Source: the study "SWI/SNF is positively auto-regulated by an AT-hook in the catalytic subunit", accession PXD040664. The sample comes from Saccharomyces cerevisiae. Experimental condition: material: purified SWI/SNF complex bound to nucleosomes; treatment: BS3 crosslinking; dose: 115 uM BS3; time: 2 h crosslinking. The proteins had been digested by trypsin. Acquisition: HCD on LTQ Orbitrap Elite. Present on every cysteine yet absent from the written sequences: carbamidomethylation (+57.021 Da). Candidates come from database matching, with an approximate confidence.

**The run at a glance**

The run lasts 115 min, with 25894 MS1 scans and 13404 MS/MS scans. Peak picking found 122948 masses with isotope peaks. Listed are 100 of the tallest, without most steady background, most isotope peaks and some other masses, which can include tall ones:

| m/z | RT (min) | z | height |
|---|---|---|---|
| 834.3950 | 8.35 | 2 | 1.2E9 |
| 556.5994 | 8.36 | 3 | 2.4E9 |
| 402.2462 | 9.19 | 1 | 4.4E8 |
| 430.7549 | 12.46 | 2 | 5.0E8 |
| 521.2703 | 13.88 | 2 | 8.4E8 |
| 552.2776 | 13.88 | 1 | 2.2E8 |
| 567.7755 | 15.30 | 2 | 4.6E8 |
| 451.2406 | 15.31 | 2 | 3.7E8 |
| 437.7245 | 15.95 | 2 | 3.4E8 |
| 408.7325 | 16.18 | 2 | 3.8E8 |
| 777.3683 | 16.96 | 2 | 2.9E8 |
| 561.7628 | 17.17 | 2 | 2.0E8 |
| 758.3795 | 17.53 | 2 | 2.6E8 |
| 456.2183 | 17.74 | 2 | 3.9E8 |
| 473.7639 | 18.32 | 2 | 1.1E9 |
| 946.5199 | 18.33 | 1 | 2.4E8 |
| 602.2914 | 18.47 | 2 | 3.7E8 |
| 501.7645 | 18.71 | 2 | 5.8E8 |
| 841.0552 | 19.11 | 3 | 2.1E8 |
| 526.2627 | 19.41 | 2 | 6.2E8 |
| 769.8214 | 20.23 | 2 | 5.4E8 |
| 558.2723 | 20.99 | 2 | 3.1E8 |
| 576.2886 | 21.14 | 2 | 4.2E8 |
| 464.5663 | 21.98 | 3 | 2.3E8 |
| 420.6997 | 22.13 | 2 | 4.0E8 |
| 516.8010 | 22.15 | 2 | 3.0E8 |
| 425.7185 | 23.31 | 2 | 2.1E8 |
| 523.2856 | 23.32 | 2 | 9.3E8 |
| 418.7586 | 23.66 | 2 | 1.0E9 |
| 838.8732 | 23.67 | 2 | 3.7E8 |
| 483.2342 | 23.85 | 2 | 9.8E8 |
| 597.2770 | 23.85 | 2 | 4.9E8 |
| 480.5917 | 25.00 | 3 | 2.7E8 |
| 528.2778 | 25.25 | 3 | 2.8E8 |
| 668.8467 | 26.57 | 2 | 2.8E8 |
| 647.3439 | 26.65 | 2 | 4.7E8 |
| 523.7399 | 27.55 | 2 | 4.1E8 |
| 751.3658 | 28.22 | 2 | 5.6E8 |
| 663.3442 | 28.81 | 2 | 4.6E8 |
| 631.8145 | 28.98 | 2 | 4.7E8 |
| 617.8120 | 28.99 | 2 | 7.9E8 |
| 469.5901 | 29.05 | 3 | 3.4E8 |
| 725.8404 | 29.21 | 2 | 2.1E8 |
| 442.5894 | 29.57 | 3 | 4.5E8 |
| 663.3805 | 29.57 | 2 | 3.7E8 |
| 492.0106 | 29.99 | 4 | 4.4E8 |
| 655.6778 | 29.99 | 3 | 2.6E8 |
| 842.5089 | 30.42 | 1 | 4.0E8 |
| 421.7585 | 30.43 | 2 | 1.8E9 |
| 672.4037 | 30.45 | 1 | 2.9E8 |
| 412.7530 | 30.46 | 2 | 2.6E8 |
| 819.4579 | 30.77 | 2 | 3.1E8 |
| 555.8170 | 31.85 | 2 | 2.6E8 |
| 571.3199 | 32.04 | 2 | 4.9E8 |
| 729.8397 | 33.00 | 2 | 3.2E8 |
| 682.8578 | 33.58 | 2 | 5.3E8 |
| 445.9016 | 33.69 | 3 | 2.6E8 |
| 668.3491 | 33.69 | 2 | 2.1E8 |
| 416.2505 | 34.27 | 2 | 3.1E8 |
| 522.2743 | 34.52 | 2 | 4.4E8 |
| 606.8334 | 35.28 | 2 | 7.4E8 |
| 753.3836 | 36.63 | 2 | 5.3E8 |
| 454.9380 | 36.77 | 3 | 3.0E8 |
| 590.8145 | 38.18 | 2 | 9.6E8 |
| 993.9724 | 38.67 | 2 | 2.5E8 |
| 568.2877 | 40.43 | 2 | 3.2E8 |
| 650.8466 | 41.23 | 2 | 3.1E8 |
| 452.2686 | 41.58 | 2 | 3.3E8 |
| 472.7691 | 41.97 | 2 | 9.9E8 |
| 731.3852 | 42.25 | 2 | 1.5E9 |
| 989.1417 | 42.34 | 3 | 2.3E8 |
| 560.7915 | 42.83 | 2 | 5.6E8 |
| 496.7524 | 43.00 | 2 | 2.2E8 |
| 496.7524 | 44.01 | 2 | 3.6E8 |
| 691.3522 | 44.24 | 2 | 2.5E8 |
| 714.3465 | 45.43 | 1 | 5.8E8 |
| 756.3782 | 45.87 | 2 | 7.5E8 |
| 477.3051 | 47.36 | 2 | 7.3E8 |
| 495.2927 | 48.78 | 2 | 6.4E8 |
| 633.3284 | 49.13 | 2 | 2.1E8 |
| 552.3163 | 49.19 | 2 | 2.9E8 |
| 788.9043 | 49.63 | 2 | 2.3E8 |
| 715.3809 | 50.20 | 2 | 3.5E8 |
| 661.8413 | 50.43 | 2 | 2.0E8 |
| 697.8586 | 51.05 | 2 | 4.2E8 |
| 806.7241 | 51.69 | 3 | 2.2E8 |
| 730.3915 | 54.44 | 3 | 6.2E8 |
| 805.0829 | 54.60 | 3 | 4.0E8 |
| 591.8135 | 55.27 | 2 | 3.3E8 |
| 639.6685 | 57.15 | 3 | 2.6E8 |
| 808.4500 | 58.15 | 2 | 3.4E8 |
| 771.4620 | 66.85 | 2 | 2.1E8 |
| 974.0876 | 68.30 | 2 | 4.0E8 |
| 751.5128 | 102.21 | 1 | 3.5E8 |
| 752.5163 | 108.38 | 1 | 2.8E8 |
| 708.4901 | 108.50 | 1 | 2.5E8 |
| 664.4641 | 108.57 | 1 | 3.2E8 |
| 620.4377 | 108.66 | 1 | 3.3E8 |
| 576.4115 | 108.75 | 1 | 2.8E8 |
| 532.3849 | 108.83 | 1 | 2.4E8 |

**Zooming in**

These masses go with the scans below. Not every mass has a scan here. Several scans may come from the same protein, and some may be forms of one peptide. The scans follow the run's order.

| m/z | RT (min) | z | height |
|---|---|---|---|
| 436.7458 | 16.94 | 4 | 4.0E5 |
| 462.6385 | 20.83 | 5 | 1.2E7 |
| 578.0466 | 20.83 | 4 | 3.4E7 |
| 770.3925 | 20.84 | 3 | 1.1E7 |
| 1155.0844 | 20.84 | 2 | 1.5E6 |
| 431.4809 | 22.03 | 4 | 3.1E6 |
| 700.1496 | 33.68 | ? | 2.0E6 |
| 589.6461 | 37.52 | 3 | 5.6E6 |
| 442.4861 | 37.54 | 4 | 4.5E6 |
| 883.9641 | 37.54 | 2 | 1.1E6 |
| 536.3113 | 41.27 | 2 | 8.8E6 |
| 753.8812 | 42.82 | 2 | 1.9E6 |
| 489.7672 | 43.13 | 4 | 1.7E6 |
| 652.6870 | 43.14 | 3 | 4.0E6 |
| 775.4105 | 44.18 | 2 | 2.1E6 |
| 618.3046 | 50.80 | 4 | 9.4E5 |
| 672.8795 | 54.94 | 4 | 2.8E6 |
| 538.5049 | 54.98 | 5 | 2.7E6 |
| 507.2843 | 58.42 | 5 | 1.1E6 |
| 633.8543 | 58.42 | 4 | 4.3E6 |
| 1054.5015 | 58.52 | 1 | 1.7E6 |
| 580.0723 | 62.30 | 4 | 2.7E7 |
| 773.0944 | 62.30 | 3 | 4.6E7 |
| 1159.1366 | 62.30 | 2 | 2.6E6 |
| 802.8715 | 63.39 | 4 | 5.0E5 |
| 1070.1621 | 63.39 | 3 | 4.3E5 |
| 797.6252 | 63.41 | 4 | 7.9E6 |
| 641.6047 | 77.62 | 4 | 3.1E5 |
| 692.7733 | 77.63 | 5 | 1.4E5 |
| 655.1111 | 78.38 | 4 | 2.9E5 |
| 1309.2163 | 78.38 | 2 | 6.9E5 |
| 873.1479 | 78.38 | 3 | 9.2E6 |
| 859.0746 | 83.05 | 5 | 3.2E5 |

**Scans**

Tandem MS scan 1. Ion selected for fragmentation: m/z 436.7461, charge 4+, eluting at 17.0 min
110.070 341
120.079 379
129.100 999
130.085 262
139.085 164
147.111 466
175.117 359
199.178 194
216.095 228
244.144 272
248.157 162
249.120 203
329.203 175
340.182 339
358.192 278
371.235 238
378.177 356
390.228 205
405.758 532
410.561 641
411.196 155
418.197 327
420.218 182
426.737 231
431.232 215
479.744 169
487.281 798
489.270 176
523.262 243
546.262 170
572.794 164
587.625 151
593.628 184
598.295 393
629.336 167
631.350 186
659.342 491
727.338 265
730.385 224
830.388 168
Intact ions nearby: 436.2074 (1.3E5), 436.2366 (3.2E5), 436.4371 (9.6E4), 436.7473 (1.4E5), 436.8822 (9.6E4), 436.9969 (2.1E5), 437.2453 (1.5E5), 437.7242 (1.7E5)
Suggested sequence: SKREEEAKSVLPAATK
Match probability: 99%
Source protein: Actin-like protein ARP9 (ARP9, Q05123)
Ions assigned:
129.100: y1-H2O
487.281: y5
147.111: y1
244.144: y5²⁺
130.085: y1-NH3
523.262: b9²⁺
390.228: y4
329.203: y10³⁺
479.744: b8²⁺
830.388: b7
629.336: b11²⁺
572.794: b10²⁺
248.157: y2

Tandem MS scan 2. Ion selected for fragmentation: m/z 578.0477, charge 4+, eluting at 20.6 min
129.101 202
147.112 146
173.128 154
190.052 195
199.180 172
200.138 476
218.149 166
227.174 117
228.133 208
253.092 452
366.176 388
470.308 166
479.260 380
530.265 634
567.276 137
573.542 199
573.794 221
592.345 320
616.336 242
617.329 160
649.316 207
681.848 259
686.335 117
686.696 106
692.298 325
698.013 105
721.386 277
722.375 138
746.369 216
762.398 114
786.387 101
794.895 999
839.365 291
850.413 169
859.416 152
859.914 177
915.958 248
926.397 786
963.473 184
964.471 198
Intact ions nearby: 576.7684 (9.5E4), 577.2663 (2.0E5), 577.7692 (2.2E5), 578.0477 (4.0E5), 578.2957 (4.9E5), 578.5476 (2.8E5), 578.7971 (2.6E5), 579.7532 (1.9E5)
Suggested sequence: DHLIIEPEEEKSKREEEAK
Match probability: 99%
Source protein: Actin-like protein ARP9 (ARP9, Q05123)
Ions assigned:
794.895: y13²⁺
530.265: y13³⁺
200.138: y2-H2O
253.092: b2
366.176: b3
479.260: b4
592.345: b5
721.386: b6
681.848: y11²⁺
915.958: y15²⁺
573.794: precursor-NH3⁴⁺
746.369: y12²⁺
129.101: y1-H2O
573.542: precursor-H2O⁴⁺
859.914: y14²⁺ iso1
199.180: internal LI-CO
850.413: y14-H2O²⁺
218.149: y2
617.329: y10²⁺
859.416: y14²⁺
147.112: y1
227.174: internal LI
698.013: b17³⁺
786.387: y13-NH3²⁺

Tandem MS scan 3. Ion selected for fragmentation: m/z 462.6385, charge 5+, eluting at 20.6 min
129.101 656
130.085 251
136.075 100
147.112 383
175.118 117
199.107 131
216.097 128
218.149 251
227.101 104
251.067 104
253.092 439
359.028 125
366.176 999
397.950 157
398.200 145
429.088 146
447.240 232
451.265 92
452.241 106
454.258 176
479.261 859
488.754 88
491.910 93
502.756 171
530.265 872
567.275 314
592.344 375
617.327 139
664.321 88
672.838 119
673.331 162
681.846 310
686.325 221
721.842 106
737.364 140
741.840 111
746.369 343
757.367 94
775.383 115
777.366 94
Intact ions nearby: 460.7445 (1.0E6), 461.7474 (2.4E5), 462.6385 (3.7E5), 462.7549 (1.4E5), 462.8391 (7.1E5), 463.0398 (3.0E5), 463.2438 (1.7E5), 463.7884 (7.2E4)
The same neutral mass as scan 2, in a different charge state and at about the same time. The peaks in common include that scan's b4, b5, y1, y2, y10²⁺, y11²⁺, y12²⁺ and y13³⁺.
Suggested sequence: DHLIIEPEEEKSKREEEAK
Match probability: 99%
Source protein: Actin-like protein ARP9 (ARP9, Q05123)
Ions assigned:
366.176: b3
530.265: y13³⁺
479.261: b4
129.101: y1-H2O
253.092: b2
147.112: y1
592.344: b5
746.369: y12²⁺
681.846: y11²⁺
130.085: y1-NH3
218.149: y2
673.331: y11-NH3²⁺
737.364: y12-H2O²⁺
617.327: y10²⁺
199.107: internal EP-CO
672.838: y11-H2O²⁺
227.101: internal EP
451.265: a4
488.754: y8²⁺

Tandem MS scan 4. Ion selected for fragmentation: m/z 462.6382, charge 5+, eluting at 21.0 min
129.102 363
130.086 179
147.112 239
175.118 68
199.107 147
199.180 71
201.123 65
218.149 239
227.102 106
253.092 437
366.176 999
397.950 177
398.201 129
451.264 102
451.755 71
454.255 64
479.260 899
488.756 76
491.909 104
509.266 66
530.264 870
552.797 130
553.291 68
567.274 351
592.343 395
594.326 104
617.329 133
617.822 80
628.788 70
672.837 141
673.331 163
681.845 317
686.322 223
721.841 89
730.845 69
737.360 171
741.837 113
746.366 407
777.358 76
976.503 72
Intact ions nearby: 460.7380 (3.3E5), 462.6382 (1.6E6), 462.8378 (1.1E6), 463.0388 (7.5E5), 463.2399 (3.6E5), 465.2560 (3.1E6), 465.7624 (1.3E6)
The same precursor as scan 3 and at about the same time. The peaks in common include that scan's b5, y1, y2, y8²⁺, y10²⁺, y11²⁺, y12²⁺ and y13³⁺.
Suggested sequence: DHLIIEPEEEKSKREEEAK
Match probability: 99%
Source protein: Actin-like protein ARP9 (ARP9, Q05123)
Ions assigned:
366.176: b3
479.260: b4
530.264: y13³⁺
253.092: b2
746.366: y12²⁺
592.343: b5
129.102: y1-H2O
681.845: y11²⁺
147.112: y1
218.149: y2
130.086: y1-NH3
737.360: y12-H2O²⁺
673.331: y11-NH3²⁺
199.107: internal EP-CO
672.837: y11-H2O²⁺
617.329: y10²⁺
227.102: internal EP
451.264: a4
488.756: y8²⁺
976.503: y8
201.123: y2-NH3

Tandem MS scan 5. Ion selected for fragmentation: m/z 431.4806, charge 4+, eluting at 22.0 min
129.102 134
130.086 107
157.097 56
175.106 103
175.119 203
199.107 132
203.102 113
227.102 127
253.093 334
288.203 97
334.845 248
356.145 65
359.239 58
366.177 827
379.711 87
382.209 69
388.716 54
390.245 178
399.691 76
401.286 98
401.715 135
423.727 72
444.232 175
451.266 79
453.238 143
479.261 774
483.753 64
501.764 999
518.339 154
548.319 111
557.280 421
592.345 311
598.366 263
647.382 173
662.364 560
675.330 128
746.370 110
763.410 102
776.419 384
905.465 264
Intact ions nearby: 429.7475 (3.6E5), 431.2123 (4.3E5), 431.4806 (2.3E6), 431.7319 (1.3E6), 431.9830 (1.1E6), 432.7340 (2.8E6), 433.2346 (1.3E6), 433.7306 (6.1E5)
Compared with scan 4, the neutral mass is about 586.26 Da lighter. Shared peaks include that scan's b2, b3, b4 and b5. Moved by the same mass, divided by the ion's charge: that scan's y8 to 390.245 (y3 here), y11²⁺ to 388.716 (y6²⁺ here), y12²⁺ to 453.238 (y7²⁺ here), y13³⁺ to 334.845 (y8³⁺ here).
Suggested sequence: DHLIIEPEEEKSKR
Match probability: 99%
Source protein: Actin-like protein ARP9 (ARP9, Q05123)
Ions assigned:
501.764: y8²⁺
366.177: b3
479.261: b4
557.280: y9-H2O²⁺
776.419: y6
253.093: b2
592.345: b5
905.465: y7
334.845: y8³⁺
175.119: y1
390.245: y3
444.232: y7-H2O²⁺
647.382: y5
518.339: y4
453.238: y7²⁺
199.107: internal EP-CO
227.102: internal EP
379.711: y6-H2O²⁺
451.266: a4
356.145: internal EPE
388.716: y6²⁺

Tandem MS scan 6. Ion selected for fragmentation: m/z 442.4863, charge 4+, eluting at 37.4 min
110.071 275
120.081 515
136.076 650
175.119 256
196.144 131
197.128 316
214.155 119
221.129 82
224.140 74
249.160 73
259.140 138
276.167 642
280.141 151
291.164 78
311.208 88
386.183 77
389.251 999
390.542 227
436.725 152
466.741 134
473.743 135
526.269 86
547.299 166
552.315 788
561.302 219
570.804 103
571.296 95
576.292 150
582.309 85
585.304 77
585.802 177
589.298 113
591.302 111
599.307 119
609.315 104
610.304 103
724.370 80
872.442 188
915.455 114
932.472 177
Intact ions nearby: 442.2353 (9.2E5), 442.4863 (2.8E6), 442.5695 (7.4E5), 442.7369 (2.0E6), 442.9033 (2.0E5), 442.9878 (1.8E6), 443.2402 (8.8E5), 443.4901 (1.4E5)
Suggested sequence: QIFTHPKDTFYITR
Match probability: 99%
Source protein: Actin-like protein ARP9 (ARP9, Q05123)
Ions assigned:
389.251: y3
552.315: y4
136.076: Imm-Y
276.167: y2
120.081: Imm-F
110.071: Imm-H
175.119: y1
259.140: y2-NH3
599.307: b10-H2O²⁺
214.155: a2
915.455: y7
589.298: internal PKDTF
609.315: b5-H2O
610.304: b5-NH3
570.804: y9²⁺
526.269: b9-NH3²⁺
386.183: internal FTH
224.140: b2-H2O

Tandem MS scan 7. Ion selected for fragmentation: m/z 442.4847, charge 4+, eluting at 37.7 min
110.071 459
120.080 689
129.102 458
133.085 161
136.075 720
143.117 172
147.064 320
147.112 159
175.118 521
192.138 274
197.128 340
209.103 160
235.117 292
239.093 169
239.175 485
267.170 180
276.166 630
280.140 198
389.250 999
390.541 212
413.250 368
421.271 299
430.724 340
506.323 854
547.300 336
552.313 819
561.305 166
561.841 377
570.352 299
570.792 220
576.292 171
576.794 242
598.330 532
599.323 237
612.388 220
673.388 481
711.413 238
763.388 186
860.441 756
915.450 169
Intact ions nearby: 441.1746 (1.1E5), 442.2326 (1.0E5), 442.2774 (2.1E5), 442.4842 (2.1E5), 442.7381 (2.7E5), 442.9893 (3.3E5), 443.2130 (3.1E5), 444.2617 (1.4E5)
The same precursor as scan 6 and at about the same time. Recurring here: that scan's y1, y2, y3, y4 and y7.
Suggested sequence: QIFTHPKDTFYITR
Match probability: 90%
Source protein: Actin-like protein ARP9 (ARP9, Q05123)
Ions assigned:
389.250: y3
552.313: y4
136.075: Imm-Y
120.080: Imm-F
276.166: y2
175.118: y1
110.071: Imm-H
763.388: y12²⁺
915.450: y7

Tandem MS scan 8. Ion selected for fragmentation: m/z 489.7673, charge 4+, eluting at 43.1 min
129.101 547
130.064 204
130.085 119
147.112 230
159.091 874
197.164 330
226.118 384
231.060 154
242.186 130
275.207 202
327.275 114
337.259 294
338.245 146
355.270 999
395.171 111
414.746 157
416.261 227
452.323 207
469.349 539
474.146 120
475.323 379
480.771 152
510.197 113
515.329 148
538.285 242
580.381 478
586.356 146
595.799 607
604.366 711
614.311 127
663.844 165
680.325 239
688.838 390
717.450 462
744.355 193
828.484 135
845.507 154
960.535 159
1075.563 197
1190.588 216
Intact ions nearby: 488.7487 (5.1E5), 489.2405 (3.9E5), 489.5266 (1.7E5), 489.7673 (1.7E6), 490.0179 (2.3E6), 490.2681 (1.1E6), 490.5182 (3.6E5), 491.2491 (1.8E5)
Suggested sequence: KLLPQWDDDQIESLKK
Match probability: 99%
Source protein: Actin-like protein ARP9 (ARP9, Q05123)
Ions assigned:
355.270: b3
159.091: Imm-W
604.366: y5
595.799: y10²⁺
129.101: y1-H2O
580.381: b5
717.450: y6
688.838: y11²⁺
226.118: internal PQ
475.323: y4
337.259: b3-H2O
538.285: y9²⁺
680.325: y11-NH3²⁺
147.112: y1
1190.588: y10
452.323: b4
275.207: y2
1075.563: y9
744.355: y12-NH3²⁺
960.535: y8
414.746: y7-NH3²⁺
845.507: y7
231.060: internal DD
480.771: y8²⁺
338.245: b3-NH3
586.356: y5-H2O
828.484: y7-NH3
242.186: b2
474.146: internal DDDQ
130.085: y1-NH3
327.275: a3

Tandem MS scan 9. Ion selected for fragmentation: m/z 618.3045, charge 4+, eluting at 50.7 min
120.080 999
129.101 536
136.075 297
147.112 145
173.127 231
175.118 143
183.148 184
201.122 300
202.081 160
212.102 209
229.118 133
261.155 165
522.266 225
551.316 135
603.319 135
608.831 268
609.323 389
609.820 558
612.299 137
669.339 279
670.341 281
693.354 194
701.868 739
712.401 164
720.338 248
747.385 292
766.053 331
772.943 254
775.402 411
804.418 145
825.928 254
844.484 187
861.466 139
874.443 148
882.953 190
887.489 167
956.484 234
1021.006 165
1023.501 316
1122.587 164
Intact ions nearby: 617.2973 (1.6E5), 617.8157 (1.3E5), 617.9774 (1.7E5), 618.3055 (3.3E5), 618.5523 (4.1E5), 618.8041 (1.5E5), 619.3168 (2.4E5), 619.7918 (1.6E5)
Suggested sequence: NSDLEFNTFWDEKGNEIKVGK
Match probability: 99%
Source protein: Actin-like protein ARP9 (ARP9, Q05123)
Ions assigned:
120.080: Imm-F
701.868: y12²⁺
129.101: y1-H2O
775.402: y13²⁺
608.831: y11²⁺
825.928: y14²⁺
956.484: y16²⁺
693.354: y12-NH3²⁺
882.953: y15²⁺
844.484: y8
1021.006: y17²⁺
202.081: b2
874.443: y15-NH3²⁺
147.112: y1
551.316: y10²⁺

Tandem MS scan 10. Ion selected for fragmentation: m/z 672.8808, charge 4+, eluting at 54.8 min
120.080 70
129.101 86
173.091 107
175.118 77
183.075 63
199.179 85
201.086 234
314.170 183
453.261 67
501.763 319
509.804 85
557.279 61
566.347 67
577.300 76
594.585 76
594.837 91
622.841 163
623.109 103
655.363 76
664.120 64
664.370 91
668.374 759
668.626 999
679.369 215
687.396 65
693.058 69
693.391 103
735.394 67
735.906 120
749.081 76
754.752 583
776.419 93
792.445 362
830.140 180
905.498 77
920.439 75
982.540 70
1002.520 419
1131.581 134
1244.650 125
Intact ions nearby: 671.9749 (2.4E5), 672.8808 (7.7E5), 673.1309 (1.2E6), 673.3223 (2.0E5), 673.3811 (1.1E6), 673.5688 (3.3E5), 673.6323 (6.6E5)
Against scan 5, the neutral mass is about 965.60 Da heavier. The peaks in common include scan 5's y1, y6 and y8²⁺.
Suggested sequence: EALLGQLLKDHLIIEPEEEKSKR
Match probability: 99%
Source protein: Actin-like protein ARP9 (ARP9, Q05123)
Ions assigned:
668.626: precursor-NH3⁴⁺
668.374: precursor-H2O⁴⁺
754.752: y19³⁺
1002.520: y8
792.445: y20³⁺
501.763: y8²⁺
201.086: b2
679.369: y11²⁺
314.170: b3
830.140: y21³⁺
1244.650: y10
735.906: y12²⁺
173.091: a2
693.391: y17³⁺ iso1
776.419: y6
594.837: y20⁴⁺ iso1
175.118: y1
594.585: y20⁴⁺
655.363: y16³⁺
982.540: y16²⁺
693.058: y17³⁺
183.075: b2-H2O
557.279: y9-H2O²⁺

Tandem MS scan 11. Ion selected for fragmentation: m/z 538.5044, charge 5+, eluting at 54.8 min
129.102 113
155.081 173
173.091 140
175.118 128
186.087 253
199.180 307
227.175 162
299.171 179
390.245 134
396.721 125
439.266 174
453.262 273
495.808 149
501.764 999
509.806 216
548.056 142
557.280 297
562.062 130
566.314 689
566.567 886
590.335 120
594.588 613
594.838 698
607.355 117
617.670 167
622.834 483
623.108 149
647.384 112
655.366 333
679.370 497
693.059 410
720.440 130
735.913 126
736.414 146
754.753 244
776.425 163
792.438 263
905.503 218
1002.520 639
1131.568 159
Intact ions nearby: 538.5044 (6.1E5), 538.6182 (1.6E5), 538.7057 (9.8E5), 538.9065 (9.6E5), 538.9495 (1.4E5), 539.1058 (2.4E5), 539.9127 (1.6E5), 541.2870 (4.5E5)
Same neutral mass as scan 10, in a different charge state and at about the same time. The peaks in common include that scan's y6, y8, y8²⁺, y11²⁺, y12²⁺, y16³⁺, y17³⁺ and y19³⁺.
Suggested sequence: EALLGQLLKDHLIIEPEEEKSKR
Match probability: 99%
Source protein: Actin-like protein ARP9 (ARP9, Q05123)
Ions assigned:
501.764: y8²⁺
1002.520: y8
679.370: y11²⁺
622.834: y10²⁺
693.059: y17³⁺
655.366: y16³⁺
199.180: internal LL-CO
557.280: y9-H2O²⁺
186.087: internal GQ
754.753: y19³⁺
299.171: internal LGQ
617.670: y15³⁺
776.425: y6
227.175: internal LL
1131.568: y9
736.414: y12²⁺ iso1
173.091: a2
390.245: y3
175.118: y1
735.913: y12²⁺
647.384: y5

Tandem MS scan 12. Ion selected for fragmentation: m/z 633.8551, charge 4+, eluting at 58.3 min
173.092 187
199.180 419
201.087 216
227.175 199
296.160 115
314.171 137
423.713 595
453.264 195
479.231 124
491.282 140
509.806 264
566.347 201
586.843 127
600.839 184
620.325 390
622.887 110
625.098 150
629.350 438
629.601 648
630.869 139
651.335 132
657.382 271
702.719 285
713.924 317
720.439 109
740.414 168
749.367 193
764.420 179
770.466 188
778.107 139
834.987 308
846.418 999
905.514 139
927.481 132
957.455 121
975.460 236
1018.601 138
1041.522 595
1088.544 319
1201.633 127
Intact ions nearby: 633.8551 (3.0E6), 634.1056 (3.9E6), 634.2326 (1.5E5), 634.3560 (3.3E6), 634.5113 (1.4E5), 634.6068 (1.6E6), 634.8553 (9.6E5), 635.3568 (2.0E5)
Compared with scan 11, the neutral mass is about 156.09 Da lighter. Shifted by that mass, divided by the ion's charge: that scan's y5 to 491.282 (y4 here), y6 to 620.325 (y5 here), y8 to 846.418 (y7 here), y8²⁺ to 423.713 (y7²⁺ here), y9 to 975.460 (y8 here).
Suggested sequence: EALLGQLLKDHLIIEPEEEKSK
Match probability: 90%
Source protein: Actin-like protein ARP9 (ARP9, Q05123)
Ions assigned:
846.418: y7
629.601: precursor-NH3⁴⁺
423.713: y7²⁺
629.350: precursor-H2O⁴⁺
199.180: internal LL-CO
620.325: y5
1088.544: y9
713.924: b13-H2O²⁺
834.987: b15-H2O²⁺
702.719: y18³⁺
657.382: b12-H2O²⁺
975.460: y8
201.087: b2
227.175: internal LL
749.367: y6
770.466: b14-H2O²⁺
173.092: a2
600.839: b11-H2O²⁺
740.414: y19³⁺
491.282: y4
778.107: y20³⁺
314.171: b3
1201.633: y10
479.231: y8-H2O²⁺
957.455: y8-H2O
296.160: b3-H2O

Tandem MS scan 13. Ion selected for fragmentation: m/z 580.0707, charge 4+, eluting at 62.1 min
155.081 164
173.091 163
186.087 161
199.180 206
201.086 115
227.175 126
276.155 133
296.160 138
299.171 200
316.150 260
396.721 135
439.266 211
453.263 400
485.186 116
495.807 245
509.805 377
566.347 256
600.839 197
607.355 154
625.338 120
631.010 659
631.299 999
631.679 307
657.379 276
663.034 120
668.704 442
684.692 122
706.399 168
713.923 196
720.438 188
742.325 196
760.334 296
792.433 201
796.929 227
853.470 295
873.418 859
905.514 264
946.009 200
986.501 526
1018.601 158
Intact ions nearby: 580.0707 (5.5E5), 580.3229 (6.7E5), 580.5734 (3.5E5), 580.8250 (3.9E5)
Compared with scan 12, this peptide measures about 215.14 Da lighter. Shared peaks include that scan's b2. Moved by the same mass, divided by the ion's charge: scan 12's y7²⁺ to 316.150 (y5²⁺ here), y8 to 760.334 (y6 here), y9 to 873.418 (y7 here), y10 to 986.501 (y8 here), y18³⁺ to 631.010 (y16³⁺ here).
Suggested sequence: EALLGQLLKDHLIIEPEEEK
Match probability: 99%
Source protein: Actin-like protein ARP9 (ARP9, Q05123)
Ions assigned:
873.418: y7
631.010: y16³⁺
986.501: y8
668.704: y17³⁺
760.334: y6
853.470: y14²⁺
657.379: b12-H2O²⁺
316.150: y5²⁺
796.929: y13²⁺
199.180: internal LL-CO
946.009: y16²⁺
299.171: internal LGQ
600.839: b11-H2O²⁺
713.923: b13-H2O²⁺
742.325: y6-H2O
706.399: y18³⁺
173.091: a2
186.087: internal GQ
296.160: b3-H2O
276.155: y2
227.175: internal LL
485.186: internal EPEE
201.086: b2

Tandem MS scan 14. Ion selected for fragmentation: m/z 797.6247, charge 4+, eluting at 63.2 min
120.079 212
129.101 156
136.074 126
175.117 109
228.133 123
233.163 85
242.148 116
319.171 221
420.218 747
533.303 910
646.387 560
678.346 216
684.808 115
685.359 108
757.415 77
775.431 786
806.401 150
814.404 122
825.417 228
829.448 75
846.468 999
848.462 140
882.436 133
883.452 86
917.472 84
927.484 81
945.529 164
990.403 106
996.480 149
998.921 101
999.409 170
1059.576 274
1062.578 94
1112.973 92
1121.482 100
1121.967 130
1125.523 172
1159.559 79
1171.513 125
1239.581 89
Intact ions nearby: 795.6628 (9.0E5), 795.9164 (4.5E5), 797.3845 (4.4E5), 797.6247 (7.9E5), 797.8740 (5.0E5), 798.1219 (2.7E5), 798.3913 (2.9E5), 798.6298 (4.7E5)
Suggested sequence: KLSSFDFGNENEDEDEGTLNVAEIITSGR selected as M+1
Match probability: 95%
Source protein: Actin-like protein ARP9 (ARP9, Q05123)
Ions assigned:
846.468: y8
533.303: y5
775.431: y7
420.218: y4
646.387: y6
1059.576: y10
825.417: b7
319.171: y3
678.346: b6
120.079: Imm-F
1125.523: b10
945.529: y9
996.480: b9
882.436: b8
228.133: internal LN
684.808: b12²⁺
175.117: y1
1121.482: b20²⁺
1112.973: b20-NH3²⁺
757.415: y7-H2O
829.448: y8-NH3

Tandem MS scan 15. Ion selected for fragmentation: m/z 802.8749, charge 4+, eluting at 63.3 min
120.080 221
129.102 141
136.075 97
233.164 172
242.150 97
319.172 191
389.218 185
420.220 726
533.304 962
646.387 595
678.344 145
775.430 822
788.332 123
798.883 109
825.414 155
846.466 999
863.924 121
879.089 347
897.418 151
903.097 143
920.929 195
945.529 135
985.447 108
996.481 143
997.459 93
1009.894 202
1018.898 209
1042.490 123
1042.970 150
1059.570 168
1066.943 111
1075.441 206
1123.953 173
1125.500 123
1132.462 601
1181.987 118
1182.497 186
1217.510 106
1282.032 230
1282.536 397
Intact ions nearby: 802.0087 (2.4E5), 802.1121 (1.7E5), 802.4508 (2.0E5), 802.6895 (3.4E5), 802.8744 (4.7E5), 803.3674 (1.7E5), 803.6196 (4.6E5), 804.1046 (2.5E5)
Suggested sequence: KLSSFDFGNENEDEDEGTLNVAEIITSGR, carrying a sodium ion in place of a proton (+21.982 Da) at an undetermined site
Match probability: 90%
Source protein: Actin-like protein ARP9 (ARP9, Q05123)
Ions assigned:
846.466: y8
533.304: y5
775.430: y7
420.220: y4
1132.462: b20²⁺
646.387: y6
1282.536: b23²⁺ iso1
1282.032: b23²⁺
120.080: Imm-F
1018.898: b18²⁺
1075.441: b19²⁺
1009.894: b18-H2O²⁺
920.929: y17²⁺
319.172: y3
1182.497: b21²⁺ iso1
1123.953: b20-NH3²⁺
1059.570: y10
825.414: b7
678.344: b6
996.481: b9
945.529: y9
1181.987: b21²⁺
1066.943: b19-NH3²⁺
798.883: y15²⁺
985.447: y18²⁺
1217.510: b22²⁺

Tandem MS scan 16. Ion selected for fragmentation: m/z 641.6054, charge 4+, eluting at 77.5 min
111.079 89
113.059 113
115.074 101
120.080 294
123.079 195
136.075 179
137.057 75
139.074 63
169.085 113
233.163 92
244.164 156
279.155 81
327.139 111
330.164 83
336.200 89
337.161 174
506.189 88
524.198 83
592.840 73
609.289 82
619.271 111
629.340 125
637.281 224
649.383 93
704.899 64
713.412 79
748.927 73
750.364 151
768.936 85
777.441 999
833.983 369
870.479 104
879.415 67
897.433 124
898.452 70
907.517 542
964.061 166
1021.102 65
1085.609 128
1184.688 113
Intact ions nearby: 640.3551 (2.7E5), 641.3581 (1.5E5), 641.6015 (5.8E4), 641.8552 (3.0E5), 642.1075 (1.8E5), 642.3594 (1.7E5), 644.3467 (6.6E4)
Suggested sequence: SGYSEIIFLGAQIVSKQIFTHPK
Match probability: 99%
Source protein: Actin-like protein ARP9 (ARP9, Q05123)
Ions assigned:
777.441: y14²⁺
907.517: y16²⁺
833.983: y15²⁺
120.080: Imm-F
637.281: b6
136.075: Imm-Y
964.061: y17²⁺
244.164: y2
750.364: b7
1085.609: y9
629.340: y5
897.433: b8
619.271: b6-H2O
870.479: y7
649.383: y11²⁺
506.189: b5-H2O
330.164: internal SEI
524.198: b5
609.289: a6
713.412: y12²⁺
592.840: y10²⁺
748.927: y13²⁺
879.415: b8-H2O
704.899: y12-NH3²⁺

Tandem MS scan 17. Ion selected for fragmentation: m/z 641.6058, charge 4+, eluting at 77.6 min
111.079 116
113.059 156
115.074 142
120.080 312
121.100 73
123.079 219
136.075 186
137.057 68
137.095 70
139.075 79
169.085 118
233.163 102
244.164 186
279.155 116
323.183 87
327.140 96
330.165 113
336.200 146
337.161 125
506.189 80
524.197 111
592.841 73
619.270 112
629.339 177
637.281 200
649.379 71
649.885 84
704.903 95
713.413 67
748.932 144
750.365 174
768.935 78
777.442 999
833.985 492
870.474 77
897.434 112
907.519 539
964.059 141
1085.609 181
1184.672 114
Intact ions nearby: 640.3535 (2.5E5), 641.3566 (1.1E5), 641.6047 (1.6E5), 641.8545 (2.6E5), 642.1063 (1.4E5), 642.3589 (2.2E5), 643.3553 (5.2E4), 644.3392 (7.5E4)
The same precursor as scan 16 and at about the same time. Recurring here: scan 16's y10²⁺, y11²⁺, y12²⁺, y13²⁺, y14²⁺, y15²⁺, y16²⁺ and y17²⁺.
Suggested sequence: SGYSEIIFLGAQIVSKQIFTHPK
Match probability: 99%
Source protein: Actin-like protein ARP9 (ARP9, Q05123)
Ions assigned:
777.442: y14²⁺
907.519: y16²⁺
833.985: y15²⁺
120.080: Imm-F
637.281: b6
244.164: y2
136.075: Imm-Y
1085.609: y9
629.339: y5
750.365: b7
748.932: y13²⁺
964.059: y17²⁺
1184.672: y10
330.165: internal SEI
619.270: b6-H2O
897.434: b8
524.197: b5
704.903: y12-NH3²⁺
649.885: y11²⁺ iso1
506.189: b5-H2O
768.935: y14-NH3²⁺
870.474: y7
592.841: y10²⁺
649.379: y11²⁺
713.413: y12²⁺

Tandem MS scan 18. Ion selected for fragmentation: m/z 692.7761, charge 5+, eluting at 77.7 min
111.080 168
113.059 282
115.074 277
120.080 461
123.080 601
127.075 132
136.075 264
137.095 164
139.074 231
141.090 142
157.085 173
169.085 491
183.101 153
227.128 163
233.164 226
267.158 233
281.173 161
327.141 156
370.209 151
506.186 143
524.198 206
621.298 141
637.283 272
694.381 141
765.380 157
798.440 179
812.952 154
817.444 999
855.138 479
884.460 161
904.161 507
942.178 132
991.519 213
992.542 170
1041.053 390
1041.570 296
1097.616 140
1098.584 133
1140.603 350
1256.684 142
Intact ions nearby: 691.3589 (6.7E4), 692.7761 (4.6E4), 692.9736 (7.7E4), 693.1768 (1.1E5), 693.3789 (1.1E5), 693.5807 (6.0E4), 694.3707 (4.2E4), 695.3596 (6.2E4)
Compared with scan 17, the neutral mass is about 896.45 Da heavier. Shared peaks include scan 17's b5 and b6. Shifted by that mass, divided by the ion's charge: that scan's y2 to 1140.603 (y9 here), y10²⁺ to 1041.053 (y17²⁺ here), y11²⁺ to 1097.616 (y18²⁺ here).
Suggested sequence: SGYSEIIFLGAQIVSKQIFTHPKDTFYITR
Match probability: 90%
Source protein: Actin-like protein ARP9 (ARP9, Q05123)
Ions assigned:
817.444: y21³⁺
904.161: y23³⁺
855.138: y22³⁺
120.080: Imm-F
1041.053: y17²⁺
1140.603: y9
1041.570: b19²⁺
637.283: b6
136.075: Imm-Y
991.519: y16²⁺
524.198: b5
798.440: y20³⁺
370.209: internal LGAQ
506.186: b5-H2O
694.381: y17³⁺
1097.616: y18²⁺

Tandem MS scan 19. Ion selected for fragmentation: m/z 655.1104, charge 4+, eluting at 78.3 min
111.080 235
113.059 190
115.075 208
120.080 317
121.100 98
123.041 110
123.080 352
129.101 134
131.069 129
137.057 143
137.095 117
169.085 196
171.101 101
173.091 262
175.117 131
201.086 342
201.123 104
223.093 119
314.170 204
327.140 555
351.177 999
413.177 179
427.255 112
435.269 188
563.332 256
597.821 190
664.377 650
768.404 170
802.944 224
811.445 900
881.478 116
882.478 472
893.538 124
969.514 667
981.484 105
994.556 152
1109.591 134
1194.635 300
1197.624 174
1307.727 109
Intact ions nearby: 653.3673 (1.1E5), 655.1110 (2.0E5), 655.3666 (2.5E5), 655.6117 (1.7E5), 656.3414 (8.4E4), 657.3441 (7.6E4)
Suggested sequence: AELIKPIQN[Deamidated]GEIIDISAFTQFLR
Match probability: 90%
Source protein: Actin-like protein ARP9 (ARP9, Q05123)
Ions assigned:
811.445: y6
969.514: y8
664.377: y5
882.478: y7
201.086: b2
120.080: Imm-F
1194.635: b11
173.091: a2
563.332: y4
314.170: b3
597.821: b11²⁺
435.269: y3
1197.624: y10
768.404: y13-NH3²⁺
175.117: y1
893.538: b8
427.255: b4
1307.727: b12
201.123: internal IS

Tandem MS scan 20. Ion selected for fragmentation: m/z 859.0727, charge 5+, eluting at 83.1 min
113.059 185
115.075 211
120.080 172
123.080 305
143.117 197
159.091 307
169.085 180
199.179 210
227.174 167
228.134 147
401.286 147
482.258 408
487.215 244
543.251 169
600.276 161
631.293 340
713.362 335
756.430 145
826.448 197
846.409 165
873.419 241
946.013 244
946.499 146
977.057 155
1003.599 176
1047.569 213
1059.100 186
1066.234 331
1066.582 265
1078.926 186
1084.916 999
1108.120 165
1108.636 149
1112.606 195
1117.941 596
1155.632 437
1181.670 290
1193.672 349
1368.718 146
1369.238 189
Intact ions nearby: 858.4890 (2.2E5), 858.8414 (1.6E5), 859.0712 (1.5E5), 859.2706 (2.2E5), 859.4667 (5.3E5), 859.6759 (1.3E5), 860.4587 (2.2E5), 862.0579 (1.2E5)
Suggested sequence: AVWENIIIVGGTTSISGFKEALLGQLLKDHLIIEPEEEK selected as M+1
Match probability: 85%
Alternative assignments: AVWENIIIVGGTTSISGFKEALLGQ[Deamidated]LLKDHLIIEPEEEK (confidence 5%)
The extra dalton could be deamidation or an isotope peak.
Source protein: Actin-like protein ARP9 (ARP9, Q05123)
Ions assigned for the first candidate:
1084.916: y30³⁺
1117.941: y31³⁺
1155.632: y32³⁺
631.293: y5
713.362: b6
159.091: Imm-W
946.013: y16²⁺
873.419: y7
199.179: internal II-CO
143.117: a2
826.448: b7
1059.100: y18²⁺
120.080: Imm-F
227.174: internal II
600.276: b5
228.134: internal NI

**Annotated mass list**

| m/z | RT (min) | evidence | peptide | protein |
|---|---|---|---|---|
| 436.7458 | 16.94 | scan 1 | SKREEEAKSVLPAATK | ARP9 |
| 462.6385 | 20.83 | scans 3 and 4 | DHLIIEPEEEKSKREEEAK | ARP9 |
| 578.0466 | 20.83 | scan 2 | DHLIIEPEEEKSKREEEAK | ARP9 |
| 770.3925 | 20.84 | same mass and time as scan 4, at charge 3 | DHLIIEPEEEKSKREEEAK | ARP9 |
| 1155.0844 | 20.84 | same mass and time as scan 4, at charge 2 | DHLIIEPEEEKSKREEEAK | ARP9 |
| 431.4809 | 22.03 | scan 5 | DHLIIEPEEEKSKR | ARP9 |
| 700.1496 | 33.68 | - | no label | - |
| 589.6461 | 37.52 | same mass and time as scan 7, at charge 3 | QIFTHPKDTFYITR | ARP9 |
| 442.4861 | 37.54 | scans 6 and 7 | QIFTHPKDTFYITR | ARP9 |
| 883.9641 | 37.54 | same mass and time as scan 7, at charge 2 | QIFTHPKDTFYITR | ARP9 |
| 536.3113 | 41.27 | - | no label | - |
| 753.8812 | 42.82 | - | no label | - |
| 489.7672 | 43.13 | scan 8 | KLLPQWDDDQIESLKK | ARP9 |
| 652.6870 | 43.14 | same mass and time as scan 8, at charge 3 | KLLPQWDDDQIESLKK | ARP9 |
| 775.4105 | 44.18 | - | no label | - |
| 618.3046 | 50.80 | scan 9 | NSDLEFNTFWDEKGNEIKVGK | ARP9 |
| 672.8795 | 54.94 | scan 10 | EALLGQLLKDHLIIEPEEEKSKR | ARP9 |
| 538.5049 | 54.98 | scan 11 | EALLGQLLKDHLIIEPEEEKSKR | ARP9 |
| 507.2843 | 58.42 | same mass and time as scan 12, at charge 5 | EALLGQLLKDHLIIEPEEEKSK | ARP9 |
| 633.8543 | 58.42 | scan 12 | EALLGQLLKDHLIIEPEEEKSK | ARP9 |
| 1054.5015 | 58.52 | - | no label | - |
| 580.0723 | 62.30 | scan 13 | EALLGQLLKDHLIIEPEEEK | ARP9 |
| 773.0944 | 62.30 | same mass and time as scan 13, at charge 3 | EALLGQLLKDHLIIEPEEEK | ARP9 |
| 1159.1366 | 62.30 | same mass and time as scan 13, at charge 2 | EALLGQLLKDHLIIEPEEEK | ARP9 |
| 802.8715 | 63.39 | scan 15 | KLSSFDFGNENEDEDEGTLNVAEIITSGR with a sodium ion in place of a proton (+21.982 Da) (unlocalised) | ARP9 |
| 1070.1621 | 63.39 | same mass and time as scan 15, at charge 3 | KLSSFDFGNENEDEDEGTLNVAEIITSGR with a sodium ion in place of a proton (+21.982 Da); the site is not settled | ARP9 |
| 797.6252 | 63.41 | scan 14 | KLSSFDFGNENEDEDEGTLNVAEIITSGR selected as M+1 | ARP9 |
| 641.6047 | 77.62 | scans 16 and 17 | SGYSEIIFLGAQIVSKQIFTHPK | ARP9 |
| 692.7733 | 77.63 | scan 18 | SGYSEIIFLGAQIVSKQIFTHPKDTFYITR | ARP9 |
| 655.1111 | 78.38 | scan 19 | AELIKPIQN[Deamidated]GEIIDISAFTQFLR | ARP9 |
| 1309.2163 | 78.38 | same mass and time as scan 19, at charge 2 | AELIKPIQN[Deamidated]GEIIDISAFTQFLR | ARP9 |
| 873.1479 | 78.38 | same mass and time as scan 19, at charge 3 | AELIKPIQN[Deamidated]GEIIDISAFTQFLR | ARP9 |
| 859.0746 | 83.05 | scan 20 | AVWENIIIVGGTTSISGFKEALLGQLLKDHLIIEPEEEK selected as M+1 | ARP9 |

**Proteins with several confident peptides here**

- Scans 1, 2, 3, 4, 5, 6, 7, 8, 9, 10, 11, 12, 13, 14, 15, 16, 17, 18, 19 and 20: 14 peptides of Actin-like protein ARP9 (ARP9, Q05123). These scans cover residues 62-84, 200-215, 228-256, 276-296, 328-382 and 422-451 of its 467 residues.